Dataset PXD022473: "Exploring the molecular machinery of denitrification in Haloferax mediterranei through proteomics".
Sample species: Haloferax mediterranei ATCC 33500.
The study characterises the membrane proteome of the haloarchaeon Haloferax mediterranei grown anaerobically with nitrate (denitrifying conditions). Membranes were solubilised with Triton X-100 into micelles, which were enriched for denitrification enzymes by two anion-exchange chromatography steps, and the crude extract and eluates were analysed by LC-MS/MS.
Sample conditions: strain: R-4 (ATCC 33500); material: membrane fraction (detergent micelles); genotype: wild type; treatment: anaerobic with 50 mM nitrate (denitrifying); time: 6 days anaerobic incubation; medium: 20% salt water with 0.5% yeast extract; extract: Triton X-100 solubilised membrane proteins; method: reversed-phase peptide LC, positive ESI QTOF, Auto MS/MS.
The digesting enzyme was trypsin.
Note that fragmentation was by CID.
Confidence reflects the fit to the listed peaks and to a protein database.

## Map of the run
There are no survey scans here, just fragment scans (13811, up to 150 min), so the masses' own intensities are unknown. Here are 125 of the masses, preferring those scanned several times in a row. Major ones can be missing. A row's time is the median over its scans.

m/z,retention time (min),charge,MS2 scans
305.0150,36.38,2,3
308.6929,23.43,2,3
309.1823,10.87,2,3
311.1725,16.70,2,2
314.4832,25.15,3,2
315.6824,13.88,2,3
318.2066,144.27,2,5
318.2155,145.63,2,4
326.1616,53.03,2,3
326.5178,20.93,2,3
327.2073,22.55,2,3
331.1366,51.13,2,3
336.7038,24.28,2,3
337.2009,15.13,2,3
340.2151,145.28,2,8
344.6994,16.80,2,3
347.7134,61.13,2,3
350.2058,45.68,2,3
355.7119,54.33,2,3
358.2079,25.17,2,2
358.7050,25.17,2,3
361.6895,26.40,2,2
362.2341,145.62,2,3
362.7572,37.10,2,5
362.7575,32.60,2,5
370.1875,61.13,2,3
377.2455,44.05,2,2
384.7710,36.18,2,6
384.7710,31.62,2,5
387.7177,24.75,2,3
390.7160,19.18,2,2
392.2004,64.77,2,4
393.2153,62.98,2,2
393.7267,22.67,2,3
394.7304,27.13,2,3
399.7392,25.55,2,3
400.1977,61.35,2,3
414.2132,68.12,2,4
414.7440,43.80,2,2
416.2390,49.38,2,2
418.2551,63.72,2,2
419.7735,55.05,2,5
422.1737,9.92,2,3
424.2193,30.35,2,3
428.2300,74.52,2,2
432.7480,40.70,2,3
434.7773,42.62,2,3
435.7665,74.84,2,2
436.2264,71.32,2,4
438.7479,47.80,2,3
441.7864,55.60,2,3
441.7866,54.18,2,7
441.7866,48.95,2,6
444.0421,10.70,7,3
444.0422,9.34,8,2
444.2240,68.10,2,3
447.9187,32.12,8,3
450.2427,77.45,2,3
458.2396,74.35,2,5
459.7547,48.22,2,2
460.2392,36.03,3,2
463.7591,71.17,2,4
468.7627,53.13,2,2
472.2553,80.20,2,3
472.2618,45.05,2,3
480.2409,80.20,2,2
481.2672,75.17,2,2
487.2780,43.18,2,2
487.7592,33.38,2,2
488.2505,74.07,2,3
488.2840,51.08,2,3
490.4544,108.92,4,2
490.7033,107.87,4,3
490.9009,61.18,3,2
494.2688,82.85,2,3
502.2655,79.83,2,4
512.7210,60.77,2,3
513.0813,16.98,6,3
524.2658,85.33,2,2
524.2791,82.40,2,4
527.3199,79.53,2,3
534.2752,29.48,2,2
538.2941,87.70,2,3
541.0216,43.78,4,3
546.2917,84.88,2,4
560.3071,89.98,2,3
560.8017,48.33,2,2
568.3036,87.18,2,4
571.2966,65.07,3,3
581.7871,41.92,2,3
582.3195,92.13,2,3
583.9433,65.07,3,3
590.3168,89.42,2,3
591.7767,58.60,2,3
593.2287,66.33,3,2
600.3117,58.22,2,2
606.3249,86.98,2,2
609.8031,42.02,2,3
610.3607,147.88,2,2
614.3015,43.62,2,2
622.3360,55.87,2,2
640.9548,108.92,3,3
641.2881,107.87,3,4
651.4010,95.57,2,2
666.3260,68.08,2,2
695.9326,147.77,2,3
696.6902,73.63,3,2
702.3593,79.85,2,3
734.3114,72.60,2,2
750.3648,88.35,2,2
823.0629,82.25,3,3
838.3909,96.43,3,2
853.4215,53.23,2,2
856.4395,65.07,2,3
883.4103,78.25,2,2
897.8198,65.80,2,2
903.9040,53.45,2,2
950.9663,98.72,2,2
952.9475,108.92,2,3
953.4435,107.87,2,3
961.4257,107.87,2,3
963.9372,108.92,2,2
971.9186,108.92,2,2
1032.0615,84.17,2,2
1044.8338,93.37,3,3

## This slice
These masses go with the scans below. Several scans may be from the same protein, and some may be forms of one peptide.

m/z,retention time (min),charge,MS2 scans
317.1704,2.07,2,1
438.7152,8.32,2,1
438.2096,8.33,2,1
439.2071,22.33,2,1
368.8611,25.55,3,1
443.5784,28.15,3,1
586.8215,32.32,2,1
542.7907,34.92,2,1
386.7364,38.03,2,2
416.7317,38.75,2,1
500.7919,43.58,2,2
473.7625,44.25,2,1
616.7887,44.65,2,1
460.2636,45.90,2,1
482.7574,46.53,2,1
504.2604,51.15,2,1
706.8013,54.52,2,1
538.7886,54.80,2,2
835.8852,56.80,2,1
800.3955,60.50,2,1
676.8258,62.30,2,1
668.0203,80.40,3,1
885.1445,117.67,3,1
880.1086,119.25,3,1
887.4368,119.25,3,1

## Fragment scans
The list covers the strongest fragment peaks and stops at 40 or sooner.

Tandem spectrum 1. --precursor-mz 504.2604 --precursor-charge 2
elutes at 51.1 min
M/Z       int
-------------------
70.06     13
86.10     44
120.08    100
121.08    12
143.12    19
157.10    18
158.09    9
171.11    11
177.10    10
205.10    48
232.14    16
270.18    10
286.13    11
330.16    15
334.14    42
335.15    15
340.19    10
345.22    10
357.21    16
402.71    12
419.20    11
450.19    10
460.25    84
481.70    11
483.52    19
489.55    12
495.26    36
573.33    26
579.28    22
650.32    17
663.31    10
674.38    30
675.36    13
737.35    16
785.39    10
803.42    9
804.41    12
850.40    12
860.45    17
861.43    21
Interpretation: FGETIDLGR
Certainty: 99%
Source protein: Sulfatase (yidJ, I3R1T9)
Peaks accounted for: {"120.08": "imm F", "460.25": "y4", "205.10": "b2", "86.10": "imm L/I", "334.14": "b3", "495.26": "precursor-H2O^2", "674.38": "y6", "573.33": "y5", "860.45": "y8", "232.14": "y2", "330.16": "TID internal", "345.22": "y3", "663.31": "b6", "177.10": "a2", "803.42": "y7"}

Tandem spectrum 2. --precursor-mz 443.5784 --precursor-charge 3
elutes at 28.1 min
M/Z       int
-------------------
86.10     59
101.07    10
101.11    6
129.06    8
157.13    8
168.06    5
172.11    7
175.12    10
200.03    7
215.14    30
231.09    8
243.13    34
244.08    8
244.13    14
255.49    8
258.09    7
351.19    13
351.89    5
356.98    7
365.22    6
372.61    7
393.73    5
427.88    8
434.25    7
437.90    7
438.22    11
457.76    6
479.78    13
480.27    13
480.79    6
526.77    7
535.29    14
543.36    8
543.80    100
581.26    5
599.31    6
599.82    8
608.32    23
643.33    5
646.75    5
Interpretation: LEQATGGEVLRR
Certainty: 99%
Source protein: ABC transporter ATP-binding protein (dppF1, I3R0P2)
Peaks accounted for: {"543.80": "y10^2", "86.10": "imm L/I", "243.13": "b2", "215.14": "a2", "608.32": "y11^2", "535.29": "y10-NH3^2", "479.78": "y9^2", "101.07": "imm Q", "175.12": "y1", "599.82": "y11-NH3^2", "543.36": "y4", "437.90": "precursor-NH3^3", "365.22": "y6^2", "599.31": "y11-H2O^2", "393.73": "y7^2"}

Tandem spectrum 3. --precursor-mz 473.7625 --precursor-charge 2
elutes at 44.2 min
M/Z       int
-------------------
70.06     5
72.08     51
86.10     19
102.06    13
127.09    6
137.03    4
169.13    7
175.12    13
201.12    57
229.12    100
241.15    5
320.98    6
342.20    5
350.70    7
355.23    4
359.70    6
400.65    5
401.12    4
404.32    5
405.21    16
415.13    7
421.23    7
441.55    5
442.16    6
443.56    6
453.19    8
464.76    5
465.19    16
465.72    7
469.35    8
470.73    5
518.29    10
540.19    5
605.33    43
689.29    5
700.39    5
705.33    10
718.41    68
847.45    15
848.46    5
Interpretation: VELSLTER
Certainty: 99%
Source protein: ABC transporter ATP-binding protein (dppF1, I3R0P2)
Peaks accounted for: {"229.12": "b2", "718.41": "y6", "201.12": "a2", "72.08": "imm V", "605.33": "y5", "86.10": "imm L/I", "405.21": "y3", "847.45": "y7", "102.06": "imm E", "175.12": "y1", "518.29": "y4", "350.70": "y6-H2O^2", "359.70": "y6^2", "464.76": "precursor-H2O^2", "342.20": "b3", "700.39": "y6-H2O"}

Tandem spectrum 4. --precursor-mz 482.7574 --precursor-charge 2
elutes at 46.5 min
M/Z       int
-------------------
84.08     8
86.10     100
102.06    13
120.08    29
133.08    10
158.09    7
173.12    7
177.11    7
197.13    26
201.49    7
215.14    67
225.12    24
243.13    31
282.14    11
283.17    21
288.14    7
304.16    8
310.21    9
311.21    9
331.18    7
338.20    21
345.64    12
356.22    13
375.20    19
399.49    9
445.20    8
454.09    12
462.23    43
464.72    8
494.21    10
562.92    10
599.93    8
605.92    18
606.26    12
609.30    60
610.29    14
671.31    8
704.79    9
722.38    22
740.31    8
Interpretation: EIIFSAER
Certainty: 99%
Source protein: enoyl-CoA hydratase (fadB, I3R8E2)
Peaks accounted for: {"86.10": "imm L/I", "215.14": "a2", "609.30": "y5", "462.23": "y4", "243.13": "b2", "120.08": "imm F", "225.12": "b2-H2O", "722.38": "y6", "338.20": "b3-H2O", "375.20": "y3", "102.06": "a1", "356.22": "b3", "304.16": "y2", "445.20": "y4-NH3"}

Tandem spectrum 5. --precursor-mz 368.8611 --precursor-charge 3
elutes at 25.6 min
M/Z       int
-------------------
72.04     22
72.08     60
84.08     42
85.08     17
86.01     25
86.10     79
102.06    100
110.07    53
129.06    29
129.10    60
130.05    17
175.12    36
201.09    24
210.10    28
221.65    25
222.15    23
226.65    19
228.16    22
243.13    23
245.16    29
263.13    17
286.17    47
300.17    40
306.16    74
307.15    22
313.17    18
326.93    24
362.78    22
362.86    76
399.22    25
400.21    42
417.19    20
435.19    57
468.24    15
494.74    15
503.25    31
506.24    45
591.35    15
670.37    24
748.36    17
Interpretation: VKEIEAEMR
Certainty: 99%
Source protein: Large ribosomal subunit protein eL43 (rpl37AR, I3R290)
Peaks accounted for: {"102.06": "imm E", "86.10": "imm L/I", "362.86": "precursor-H2O^3", "306.16": "y2", "72.08": "imm V", "506.24": "y4", "400.21": "b7^2", "300.17": "b5^2", "175.12": "y1", "503.25": "y8^2", "670.37": "b6", "201.09": "EA internal", "417.19": "y3-H2O", "748.36": "y6", "494.74": "y8-NH3^2"}

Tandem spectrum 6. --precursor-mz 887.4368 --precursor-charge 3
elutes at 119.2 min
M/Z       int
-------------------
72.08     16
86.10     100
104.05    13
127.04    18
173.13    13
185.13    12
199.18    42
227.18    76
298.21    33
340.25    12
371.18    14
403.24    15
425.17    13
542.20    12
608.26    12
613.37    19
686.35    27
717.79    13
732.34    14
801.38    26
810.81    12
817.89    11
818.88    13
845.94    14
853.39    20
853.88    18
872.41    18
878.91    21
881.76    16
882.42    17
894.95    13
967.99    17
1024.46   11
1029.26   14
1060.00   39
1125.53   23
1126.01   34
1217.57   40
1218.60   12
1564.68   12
Interpretation: LLALMANEVAGLVENEVADPDAIDR, carrying a sodium ion in place of a proton (+21.982 Da) at an undetermined site
Certainty: 40%
Source protein: enoyl-CoA hydratase (fadB, I3R8E2), if the peptide is right
Peaks accounted for: {"86.10": "imm L/I", "227.18": "b2", "199.18": "a2", "1217.57": "y23^2", "1060.00": "y20^2", "298.21": "b3", "686.35": "y6", "801.38": "y7", "1125.53": "y21^2", "853.39": "y16^2", "613.37": "b6", "872.41": "y8", "72.08": "imm V", "881.76": "precursor-NH3^3", "403.24": "y3", "817.89": "y15^2"}

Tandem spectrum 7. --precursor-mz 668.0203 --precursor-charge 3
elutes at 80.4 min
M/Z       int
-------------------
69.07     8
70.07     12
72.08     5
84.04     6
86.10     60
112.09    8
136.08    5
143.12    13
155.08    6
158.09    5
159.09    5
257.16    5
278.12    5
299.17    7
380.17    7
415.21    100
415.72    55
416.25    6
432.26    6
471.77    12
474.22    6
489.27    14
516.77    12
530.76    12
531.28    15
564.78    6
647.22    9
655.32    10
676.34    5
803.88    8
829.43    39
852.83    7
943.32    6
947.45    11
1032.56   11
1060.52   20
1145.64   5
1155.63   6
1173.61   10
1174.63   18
Interpretation: LGQPEHDLGLIPGWGGTVR
Certainty: 90%
Source protein: enoyl-CoA hydratase (fadB, I3R8E2)
Peaks accounted for: {"415.21": "y8^2", "86.10": "imm L/I", "829.43": "y8", "1060.52": "b10", "489.27": "y5", "143.12": "a2", "70.07": "imm P", "530.76": "b10^2", "471.77": "y9^2", "947.45": "b9", "1173.61": "b11", "112.09": "imm R-NH3", "380.17": "b7-H2O^2", "299.17": "b3", "474.22": "b9^2", "432.26": "y4", "84.04": "imm E-H2O", "1155.63": "b11-H2O", "155.08": "PG internal", "158.09": "y1-NH3", "72.08": "imm V", "159.09": "imm W", "257.16": "y2-NH3"}

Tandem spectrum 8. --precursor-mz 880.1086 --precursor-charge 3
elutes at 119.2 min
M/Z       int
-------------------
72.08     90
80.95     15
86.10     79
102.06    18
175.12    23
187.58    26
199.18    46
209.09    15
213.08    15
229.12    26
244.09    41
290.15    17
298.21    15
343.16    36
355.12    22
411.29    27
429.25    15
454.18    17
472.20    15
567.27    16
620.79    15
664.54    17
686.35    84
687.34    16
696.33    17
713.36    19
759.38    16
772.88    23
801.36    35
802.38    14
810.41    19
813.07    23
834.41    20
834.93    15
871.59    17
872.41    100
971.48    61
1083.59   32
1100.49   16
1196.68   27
Interpretation: LLALMANEVAGLVENEVADPDAIDR
Certainty: 90%
Source protein: enoyl-CoA hydratase (fadB, I3R8E2)
Peaks accounted for: {"872.41": "y8", "72.08": "imm V", "686.35": "y6", "86.10": "imm L/I", "971.48": "y9", "199.18": "a2", "343.16": "NEV internal", "801.36": "y7", "1083.59": "b11", "1196.68": "b12", "229.12": "EV internal", "175.12": "y1", "290.15": "y2", "298.21": "b3", "472.20": "VENE internal", "429.25": "LALM internal"}

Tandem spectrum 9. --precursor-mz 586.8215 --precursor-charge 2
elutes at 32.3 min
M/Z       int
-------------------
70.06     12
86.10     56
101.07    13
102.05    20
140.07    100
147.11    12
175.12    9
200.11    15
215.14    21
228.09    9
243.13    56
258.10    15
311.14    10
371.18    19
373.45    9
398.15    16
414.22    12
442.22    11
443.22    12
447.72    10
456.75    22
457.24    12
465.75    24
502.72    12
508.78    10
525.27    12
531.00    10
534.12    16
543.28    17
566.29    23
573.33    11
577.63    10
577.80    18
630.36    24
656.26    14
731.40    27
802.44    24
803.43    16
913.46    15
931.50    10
Compared with scan 2, the neutral mass is about 156.08 Da lighter. Shared peaks include that scan's b2 and y1. Shifted by that mass, divided by the ion's charge: that scan's y10^2 to 465.75 (y9^2 here).
Interpretation: LEQATGGEVLR
Certainty: 90%
Source protein: ABC transporter ATP-binding protein (dppF1, I3R0P2)
Peaks accounted for: {"86.10": "imm L/I", "243.13": "b2", "731.40": "y7", "802.44": "y8", "465.75": "y9^2", "630.36": "y6", "456.75": "y9-H2O^2", "215.14": "a2", "102.05": "imm E", "543.28": "b5", "913.46": "y9-NH3", "457.24": "y9-NH3^2", "525.27": "b5-H2O", "573.33": "y5", "442.22": "b4", "175.12": "y1"}

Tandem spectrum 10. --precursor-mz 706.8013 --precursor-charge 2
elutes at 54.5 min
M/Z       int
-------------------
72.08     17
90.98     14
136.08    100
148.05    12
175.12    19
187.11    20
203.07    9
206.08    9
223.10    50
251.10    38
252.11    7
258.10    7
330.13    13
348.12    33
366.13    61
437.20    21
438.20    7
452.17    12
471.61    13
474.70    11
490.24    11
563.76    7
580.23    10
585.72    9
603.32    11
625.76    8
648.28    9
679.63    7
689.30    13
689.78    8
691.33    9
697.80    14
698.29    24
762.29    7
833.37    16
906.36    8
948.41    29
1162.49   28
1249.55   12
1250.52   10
Interpretation: YSDVDDDLWER
Certainty: 99%
Source protein: ABC transporter ATP-binding protein (dppF1, I3R0P2)
Peaks accounted for: {"136.08": "imm Y", "366.13": "b3", "223.10": "a2", "251.10": "b2", "348.12": "b3-H2O", "948.41": "y7", "1162.49": "y9", "698.29": "precursor-NH3^2", "175.12": "y1", "72.08": "imm V", "833.37": "y6", "697.80": "precursor-H2O^2", "330.13": "DVD internal", "1249.55": "y10", "490.24": "y3", "603.32": "y4", "580.23": "b5", "203.07": "SD internal"}

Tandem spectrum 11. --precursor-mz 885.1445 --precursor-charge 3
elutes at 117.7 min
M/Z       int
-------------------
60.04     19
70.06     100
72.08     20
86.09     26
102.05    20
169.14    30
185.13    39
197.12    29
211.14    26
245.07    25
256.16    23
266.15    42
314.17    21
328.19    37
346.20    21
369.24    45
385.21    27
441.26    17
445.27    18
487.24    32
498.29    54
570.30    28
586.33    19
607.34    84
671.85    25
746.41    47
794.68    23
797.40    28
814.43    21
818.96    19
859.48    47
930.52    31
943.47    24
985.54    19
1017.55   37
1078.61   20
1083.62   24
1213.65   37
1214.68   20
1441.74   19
Interpretation: ALALEPEFIVLDEPVSALDVSVQAK
Certainty: 99%
Source protein: ABC transporter ATP-binding protein (dppF1, I3R0P2)
Peaks accounted for: {"70.06": "imm P", "607.34": "y12^2", "498.29": "b5", "859.48": "y8", "746.41": "y7", "369.24": "b4", "185.13": "b2", "1017.55": "y10", "930.52": "y9", "86.09": "imm L/I", "671.85": "y13^2", "1083.62": "b10", "256.16": "b3", "314.17": "ALE internal", "346.20": "y3", "72.08": "imm V"}

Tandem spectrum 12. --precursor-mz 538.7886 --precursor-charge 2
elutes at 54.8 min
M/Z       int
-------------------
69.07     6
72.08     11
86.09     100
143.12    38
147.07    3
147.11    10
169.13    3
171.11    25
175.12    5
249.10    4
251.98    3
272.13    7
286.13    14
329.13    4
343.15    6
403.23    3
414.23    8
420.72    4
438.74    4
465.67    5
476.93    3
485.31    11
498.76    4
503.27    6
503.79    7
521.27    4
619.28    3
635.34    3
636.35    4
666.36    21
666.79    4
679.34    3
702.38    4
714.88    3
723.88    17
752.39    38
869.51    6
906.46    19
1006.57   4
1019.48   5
Interpretation: AVDGVNFNIK
Certainty: 99%
Source protein: ABC transporter ATP-binding protein (dppF1, I3R0P2)
Peaks accounted for: {"86.09": "imm L/I", "143.12": "a2", "171.11": "b2", "906.46": "y8", "286.13": "b3", "72.08": "imm V", "147.11": "y1", "343.15": "b4", "503.27": "y9^2", "635.34": "y5"}

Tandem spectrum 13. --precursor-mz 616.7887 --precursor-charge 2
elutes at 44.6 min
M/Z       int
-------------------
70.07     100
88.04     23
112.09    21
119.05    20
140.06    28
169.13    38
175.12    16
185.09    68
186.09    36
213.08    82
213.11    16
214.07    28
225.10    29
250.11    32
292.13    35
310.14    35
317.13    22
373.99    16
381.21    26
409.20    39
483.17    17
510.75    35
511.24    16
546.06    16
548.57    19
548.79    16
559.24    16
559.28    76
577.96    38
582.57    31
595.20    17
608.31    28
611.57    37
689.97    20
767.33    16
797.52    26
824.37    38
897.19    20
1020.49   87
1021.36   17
Interpretation: DPPVGC(cam)PFSTR
Certainty: 99%
Source protein: ABC transporter ATP-binding protein (dppF1, I3R0P2)
Peaks accounted for: {"70.07": "imm P", "1020.49": "y9", "213.08": "b2", "559.28": "y10^2", "185.09": "a2", "409.20": "b4", "824.37": "y7", "292.13": "b3-H2O", "510.75": "y9^2", "310.14": "b3", "381.21": "a4", "88.04": "a1", "112.09": "imm R-NH3", "175.12": "y1"}

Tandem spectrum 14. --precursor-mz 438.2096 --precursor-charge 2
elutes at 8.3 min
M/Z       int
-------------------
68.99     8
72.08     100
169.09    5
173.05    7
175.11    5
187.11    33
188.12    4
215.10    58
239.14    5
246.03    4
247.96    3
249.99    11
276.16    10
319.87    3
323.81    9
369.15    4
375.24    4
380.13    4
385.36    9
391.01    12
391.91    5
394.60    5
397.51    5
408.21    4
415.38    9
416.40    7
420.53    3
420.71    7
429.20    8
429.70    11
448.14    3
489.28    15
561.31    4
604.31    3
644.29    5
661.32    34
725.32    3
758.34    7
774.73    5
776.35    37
Interpretation: VDGDNVTR
Certainty: 90%
Source protein: Large ribosomal subunit protein eL43 (rpl37AR, I3R290)
Peaks accounted for: {"72.08": "imm V", "215.10": "b2", "776.35": "y7", "661.32": "y6", "187.11": "a2", "489.28": "y4", "429.70": "precursor-NH3^2", "276.16": "y2", "429.20": "precursor-H2O^2", "758.34": "y7-H2O", "644.29": "y6-NH3", "369.15": "b4-H2O", "604.31": "y5"}

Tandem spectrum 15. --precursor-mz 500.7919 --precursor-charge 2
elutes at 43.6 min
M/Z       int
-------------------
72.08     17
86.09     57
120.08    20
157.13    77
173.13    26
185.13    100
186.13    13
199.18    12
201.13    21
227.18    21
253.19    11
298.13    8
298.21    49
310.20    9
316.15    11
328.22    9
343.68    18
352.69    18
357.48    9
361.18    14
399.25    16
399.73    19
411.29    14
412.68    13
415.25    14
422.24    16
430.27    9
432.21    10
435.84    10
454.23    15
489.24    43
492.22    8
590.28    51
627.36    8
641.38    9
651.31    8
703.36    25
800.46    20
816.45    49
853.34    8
Interpretation: AILLTGAGER
Certainty: 99%
Source protein: enoyl-CoA hydratase (fadB, I3R8E2)
Peaks accounted for: {"185.13": "b2", "157.13": "a2", "86.09": "imm L/I", "590.28": "y6", "298.21": "b3", "816.45": "y8", "489.24": "y5", "703.36": "y7", "227.18": "IL internal", "399.73": "y8-H2O^2", "361.18": "y3", "411.29": "b4", "199.18": "IL-CO internal", "432.21": "y4", "328.22": "LLT internal"}

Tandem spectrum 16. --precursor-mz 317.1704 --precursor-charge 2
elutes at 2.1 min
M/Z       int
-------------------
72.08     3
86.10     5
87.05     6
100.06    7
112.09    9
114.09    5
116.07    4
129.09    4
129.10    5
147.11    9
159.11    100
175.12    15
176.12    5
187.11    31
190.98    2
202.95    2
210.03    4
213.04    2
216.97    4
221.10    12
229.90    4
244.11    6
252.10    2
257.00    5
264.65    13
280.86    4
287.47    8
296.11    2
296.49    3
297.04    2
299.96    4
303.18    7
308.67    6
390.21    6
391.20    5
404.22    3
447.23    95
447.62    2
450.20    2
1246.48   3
Interpretation: SVGSAGR
Certainty: 90%
Source protein: Large ribosomal subunit protein eL43 (rpl37AR, I3R290)
Peaks accounted for: {"159.11": "a2", "447.23": "y5", "187.11": "b2", "175.12": "y1", "264.65": "y6-H2O^2", "112.09": "imm R-NH3", "303.18": "y3", "390.21": "y4", "72.08": "imm V"}

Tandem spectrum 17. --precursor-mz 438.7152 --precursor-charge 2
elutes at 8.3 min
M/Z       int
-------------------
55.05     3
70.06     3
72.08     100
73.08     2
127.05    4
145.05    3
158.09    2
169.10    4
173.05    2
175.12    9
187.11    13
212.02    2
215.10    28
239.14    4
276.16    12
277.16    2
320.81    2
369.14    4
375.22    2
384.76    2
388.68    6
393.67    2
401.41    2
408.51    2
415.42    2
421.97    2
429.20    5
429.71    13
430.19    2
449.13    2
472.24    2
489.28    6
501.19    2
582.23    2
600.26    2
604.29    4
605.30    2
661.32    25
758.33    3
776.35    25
Interpretation: VDGDNVTR at M+1
Certainty: 99%
Source protein: Large ribosomal subunit protein eL43 (rpl37AR, I3R290)
Peaks accounted for: {"72.08": "imm V", "215.10": "b2", "661.32": "y6", "776.35": "y7", "187.11": "a2", "276.16": "y2", "175.12": "y1", "388.68": "y7^2", "489.28": "y4", "429.20": "precursor-H2O^2", "369.14": "b4-H2O", "758.33": "y7-H2O", "501.19": "b5", "158.09": "y1-NH3", "600.26": "b6"}

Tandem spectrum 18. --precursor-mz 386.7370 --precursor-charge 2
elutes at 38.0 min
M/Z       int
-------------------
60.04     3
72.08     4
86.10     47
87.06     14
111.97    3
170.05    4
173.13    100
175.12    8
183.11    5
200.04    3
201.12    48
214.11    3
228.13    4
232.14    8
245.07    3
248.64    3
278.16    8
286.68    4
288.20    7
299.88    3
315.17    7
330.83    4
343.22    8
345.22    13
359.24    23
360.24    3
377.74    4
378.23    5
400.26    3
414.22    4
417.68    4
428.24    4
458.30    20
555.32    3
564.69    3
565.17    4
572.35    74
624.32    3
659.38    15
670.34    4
Interpretation: ISNLLGR
Certainty: 45%
Source protein: ABC transporter ATP-binding protein (dppF1, I3R0P2), if the peptide is right
Peaks accounted for: {"173.13": "a2", "572.35": "y5", "201.12": "b2", "86.10": "imm L/I", "458.30": "y4", "659.38": "y6", "345.22": "y3", "175.12": "y1", "278.16": "y5-NH3^2", "232.14": "y2", "315.17": "b3", "183.11": "b2-H2O", "286.68": "y5^2", "428.24": "b4", "60.04": "imm S", "555.32": "y5-NH3"}

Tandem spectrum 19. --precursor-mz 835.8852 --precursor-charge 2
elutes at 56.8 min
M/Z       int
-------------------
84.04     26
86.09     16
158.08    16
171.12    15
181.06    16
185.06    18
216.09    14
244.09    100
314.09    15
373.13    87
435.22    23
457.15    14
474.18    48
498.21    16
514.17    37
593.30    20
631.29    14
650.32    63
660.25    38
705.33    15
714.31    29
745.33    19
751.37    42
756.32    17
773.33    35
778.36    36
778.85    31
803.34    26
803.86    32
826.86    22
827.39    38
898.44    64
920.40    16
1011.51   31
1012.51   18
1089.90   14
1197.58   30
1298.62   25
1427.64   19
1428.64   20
Interpretation: NEETGEIFTGGTYRP
Certainty: 99%
Source protein: Large ribosomal subunit protein eL43 (rpl37AR, I3R290)
Peaks accounted for: {"244.09": "b2", "373.13": "b3", "898.44": "y8", "650.32": "y6", "474.18": "b4", "751.37": "y7", "827.39": "precursor-NH3^2", "660.25": "b6", "514.17": "b5-NH3", "778.36": "b14^2", "773.33": "b7", "1011.51": "y9", "778.85": "y14^2", "1197.58": "y11", "84.04": "imm E-H2O", "1298.62": "y12", "435.22": "y3", "826.86": "precursor-H2O^2", "593.30": "y5", "745.33": "a7", "920.40": "b8", "705.33": "y13-H2O^2", "457.15": "b4-NH3"}

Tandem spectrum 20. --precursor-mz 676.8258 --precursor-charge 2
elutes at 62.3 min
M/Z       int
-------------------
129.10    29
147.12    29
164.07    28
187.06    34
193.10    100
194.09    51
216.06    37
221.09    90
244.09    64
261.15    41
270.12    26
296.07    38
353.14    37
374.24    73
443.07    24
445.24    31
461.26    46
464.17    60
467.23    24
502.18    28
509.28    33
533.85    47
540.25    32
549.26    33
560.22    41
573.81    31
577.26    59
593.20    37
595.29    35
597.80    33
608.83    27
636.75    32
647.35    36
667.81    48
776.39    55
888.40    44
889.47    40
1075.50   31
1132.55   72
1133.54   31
Interpretation: GYDQIEWSLNK
Certainty: 99%
Source protein: enoyl-CoA hydratase (fadB, I3R8E2)
Peaks accounted for: {"193.10": "a2", "221.09": "b2", "374.24": "y3", "1132.55": "y9", "244.09": "DQ internal", "464.17": "b4", "577.26": "b5", "776.39": "y6", "667.81": "precursor-H2O^2", "461.26": "y4", "889.47": "y7", "647.35": "y5", "509.28": "y8^2", "549.26": "a5", "445.24": "y7^2"}

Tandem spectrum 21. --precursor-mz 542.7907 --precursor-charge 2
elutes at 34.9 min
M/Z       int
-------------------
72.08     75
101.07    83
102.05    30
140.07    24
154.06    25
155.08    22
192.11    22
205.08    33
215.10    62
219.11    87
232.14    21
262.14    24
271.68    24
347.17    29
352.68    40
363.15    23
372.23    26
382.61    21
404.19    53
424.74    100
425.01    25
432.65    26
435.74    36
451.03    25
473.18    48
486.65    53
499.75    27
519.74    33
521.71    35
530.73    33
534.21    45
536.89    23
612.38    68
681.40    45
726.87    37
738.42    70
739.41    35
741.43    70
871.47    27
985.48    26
Interpretation: FAQGPPIAQR
Certainty: 30%
Source protein: enoyl-CoA hydratase (fadB, I3R8E2), if the peptide is right
Peaks accounted for: {"219.11": "b2", "101.07": "imm Q", "738.42": "y7", "404.19": "b4", "681.40": "y6", "347.17": "b3"}

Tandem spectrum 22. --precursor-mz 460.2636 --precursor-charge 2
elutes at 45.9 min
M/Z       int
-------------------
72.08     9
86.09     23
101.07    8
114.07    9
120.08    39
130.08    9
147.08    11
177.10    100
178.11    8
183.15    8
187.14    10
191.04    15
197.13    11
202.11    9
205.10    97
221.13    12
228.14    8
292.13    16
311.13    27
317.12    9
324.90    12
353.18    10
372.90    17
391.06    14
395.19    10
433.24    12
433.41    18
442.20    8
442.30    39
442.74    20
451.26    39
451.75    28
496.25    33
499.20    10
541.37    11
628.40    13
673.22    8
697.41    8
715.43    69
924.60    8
Interpretation: GFSSVPVVK
Certainty: 98%
Source protein: CBS domain-containing protein (HFX_0056, I3R0N9)
Peaks accounted for: {"177.10": "a2", "205.10": "b2", "715.43": "y7", "120.08": "imm F", "451.26": "precursor-H2O^2", "442.30": "y4", "451.75": "precursor-NH3^2", "292.13": "b3", "628.40": "y6", "197.13": "VP internal", "541.37": "y5", "130.08": "y1-NH3", "72.08": "imm V", "697.41": "y7-H2O"}

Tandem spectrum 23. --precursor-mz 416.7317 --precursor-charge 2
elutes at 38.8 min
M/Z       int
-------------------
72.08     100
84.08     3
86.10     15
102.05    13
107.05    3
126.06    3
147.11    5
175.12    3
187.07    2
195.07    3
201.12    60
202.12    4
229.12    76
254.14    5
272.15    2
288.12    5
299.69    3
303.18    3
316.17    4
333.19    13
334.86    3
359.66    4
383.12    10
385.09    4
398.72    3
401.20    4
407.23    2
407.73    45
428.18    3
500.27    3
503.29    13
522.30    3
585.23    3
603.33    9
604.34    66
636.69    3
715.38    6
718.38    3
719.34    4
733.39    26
Interpretation: VETGIWK
Certainty: 98%
Source protein: Large ribosomal subunit protein eL43 (rpl37AR, I3R290)
Peaks accounted for: {"72.08": "imm V", "229.12": "b2", "604.34": "y5", "201.12": "a2", "407.73": "precursor-H2O^2", "733.39": "y6", "86.10": "imm L/I", "333.19": "y2", "503.29": "y4", "102.05": "imm E", "715.38": "y6-H2O", "147.11": "y1", "288.12": "ETG internal", "316.17": "y2-NH3", "401.20": "ETGI internal", "500.27": "b5"}

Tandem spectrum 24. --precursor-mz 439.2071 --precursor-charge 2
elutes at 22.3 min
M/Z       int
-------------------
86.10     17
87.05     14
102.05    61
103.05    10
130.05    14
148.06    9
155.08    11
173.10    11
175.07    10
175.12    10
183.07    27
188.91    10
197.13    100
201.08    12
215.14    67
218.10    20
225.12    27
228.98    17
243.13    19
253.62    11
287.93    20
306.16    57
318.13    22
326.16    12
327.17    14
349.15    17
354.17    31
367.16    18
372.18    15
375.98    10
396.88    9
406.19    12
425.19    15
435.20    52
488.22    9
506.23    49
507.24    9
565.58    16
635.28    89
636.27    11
Against scan 5, the neutral mass is about 227.16 Da lighter. The peaks in common include scan 5's y1, y2 and y4.
Interpretation: EIEAEMR
Certainty: 99%
Source protein: Large ribosomal subunit protein eL43 (rpl37AR, I3R290)
Peaks accounted for: {"635.28": "y5", "215.14": "a2", "102.05": "a1", "306.16": "y2", "435.20": "y3", "506.23": "y4", "354.17": "b3-H2O", "225.12": "b2-H2O", "243.13": "b2", "86.10": "imm L/I", "425.19": "b4-H2O", "372.18": "b3", "253.62": "y4^2", "175.12": "y1", "488.22": "y4-H2O"}

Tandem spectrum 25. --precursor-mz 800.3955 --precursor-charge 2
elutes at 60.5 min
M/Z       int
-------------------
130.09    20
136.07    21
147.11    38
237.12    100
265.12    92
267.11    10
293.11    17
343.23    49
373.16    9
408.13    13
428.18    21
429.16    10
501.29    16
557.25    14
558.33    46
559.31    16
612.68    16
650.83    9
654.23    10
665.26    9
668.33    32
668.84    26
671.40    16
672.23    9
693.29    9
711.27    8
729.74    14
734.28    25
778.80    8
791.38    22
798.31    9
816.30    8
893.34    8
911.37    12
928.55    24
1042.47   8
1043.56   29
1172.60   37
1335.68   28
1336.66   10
Interpretation: TYYEDGSLLGGTPVK
Certainty: 99%
Source protein: ABC transporter ATP-binding protein (dppF1, I3R0P2)
Peaks accounted for: {"237.12": "a2", "265.12": "b2", "343.23": "y3", "558.33": "y6", "147.11": "y1", "1172.60": "y12", "668.33": "y13^2", "1043.56": "y11", "1335.68": "y13", "928.55": "y10", "791.38": "precursor-H2O^2", "136.07": "imm Y", "428.18": "b3", "130.09": "y1-NH3", "501.29": "y5", "671.40": "y7", "911.37": "b8-H2O", "654.23": "b5-H2O", "798.31": "b7-H2O", "1042.47": "b9", "816.30": "b7", "711.27": "b6-H2O"}

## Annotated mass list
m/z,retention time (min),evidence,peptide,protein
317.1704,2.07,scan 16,SVGSAGR,rpl37AR
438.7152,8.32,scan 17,VDGDNVTR at M+1,rpl37AR
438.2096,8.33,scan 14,VDGDNVTR,rpl37AR
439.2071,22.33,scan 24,EIEAEMR,rpl37AR
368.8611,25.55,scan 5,VKEIEAEMR,rpl37AR
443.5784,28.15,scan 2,LEQATGGEVLRR,dppF1
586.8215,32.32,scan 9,LEQATGGEVLR,dppF1
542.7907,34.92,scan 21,FAQGPPIAQR (only a guess),"fadB, if the peptide is right"
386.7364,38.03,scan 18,ISNLLGR (only a guess),"dppF1, if the peptide is right"
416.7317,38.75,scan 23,VETGIWK,rpl37AR
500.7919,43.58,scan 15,AILLTGAGER,fadB
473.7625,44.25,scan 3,VELSLTER,dppF1
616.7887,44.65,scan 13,DPPVGC(cam)PFSTR,dppF1
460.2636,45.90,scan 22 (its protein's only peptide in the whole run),GFSSVPVVK,CBS domain-containing protein (I3R0N9) (rests on one peptide)
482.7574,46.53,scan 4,EIIFSAER,fadB
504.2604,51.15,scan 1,FGETIDLGR,yidJ
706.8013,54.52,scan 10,YSDVDDDLWER,dppF1
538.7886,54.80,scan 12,AVDGVNFNIK,dppF1
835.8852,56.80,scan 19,NEETGEIFTGGTYRP,rpl37AR
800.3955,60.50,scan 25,TYYEDGSLLGGTPVK,dppF1
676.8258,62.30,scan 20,GYDQIEWSLNK,fadB
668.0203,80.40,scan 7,LGQPEHDLGLIPGWGGTVR,fadB
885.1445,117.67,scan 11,ALALEPEFIVLDEPVSALDVSVQAK,dppF1
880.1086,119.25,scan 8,LLALMANEVAGLVENEVADPDAIDR,fadB
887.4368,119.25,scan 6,LLALMANEVAGLVENEVADPDAIDR with a sodium ion in place of a proton (+21.982 Da) (unlocalised) (only a guess),"fadB, if the peptide is right"

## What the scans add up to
- Scans 2, 3, 9, 10, 11, 12, 13 and 25: 8 peptides of ABC transporter ATP-binding protein (dppF1, I3R0P2). These scans cover residues 32-56, 81-92, 185-209, 298-308, 318-328 and 342-349 of its 455 residues. Scan 18 may belong here too.
- Scans 4, 7, 8, 15 and 20: 5 peptides of enoyl-CoA hydratase (fadB, I3R8E2). These scans cover residues 45-55, 307-331, 448-457, 529-547 and 559-566 of its 658 residues. Scans 6 and 21 may belong here too.
- Scans 5, 14, 16, 17, 19, 23 and 24: 6 peptides of Large ribosomal subunit protein eL43 (rpl37AR, I3R290). These scans cover residues 8-14, 27-35 and 39-68 of its 89 residues.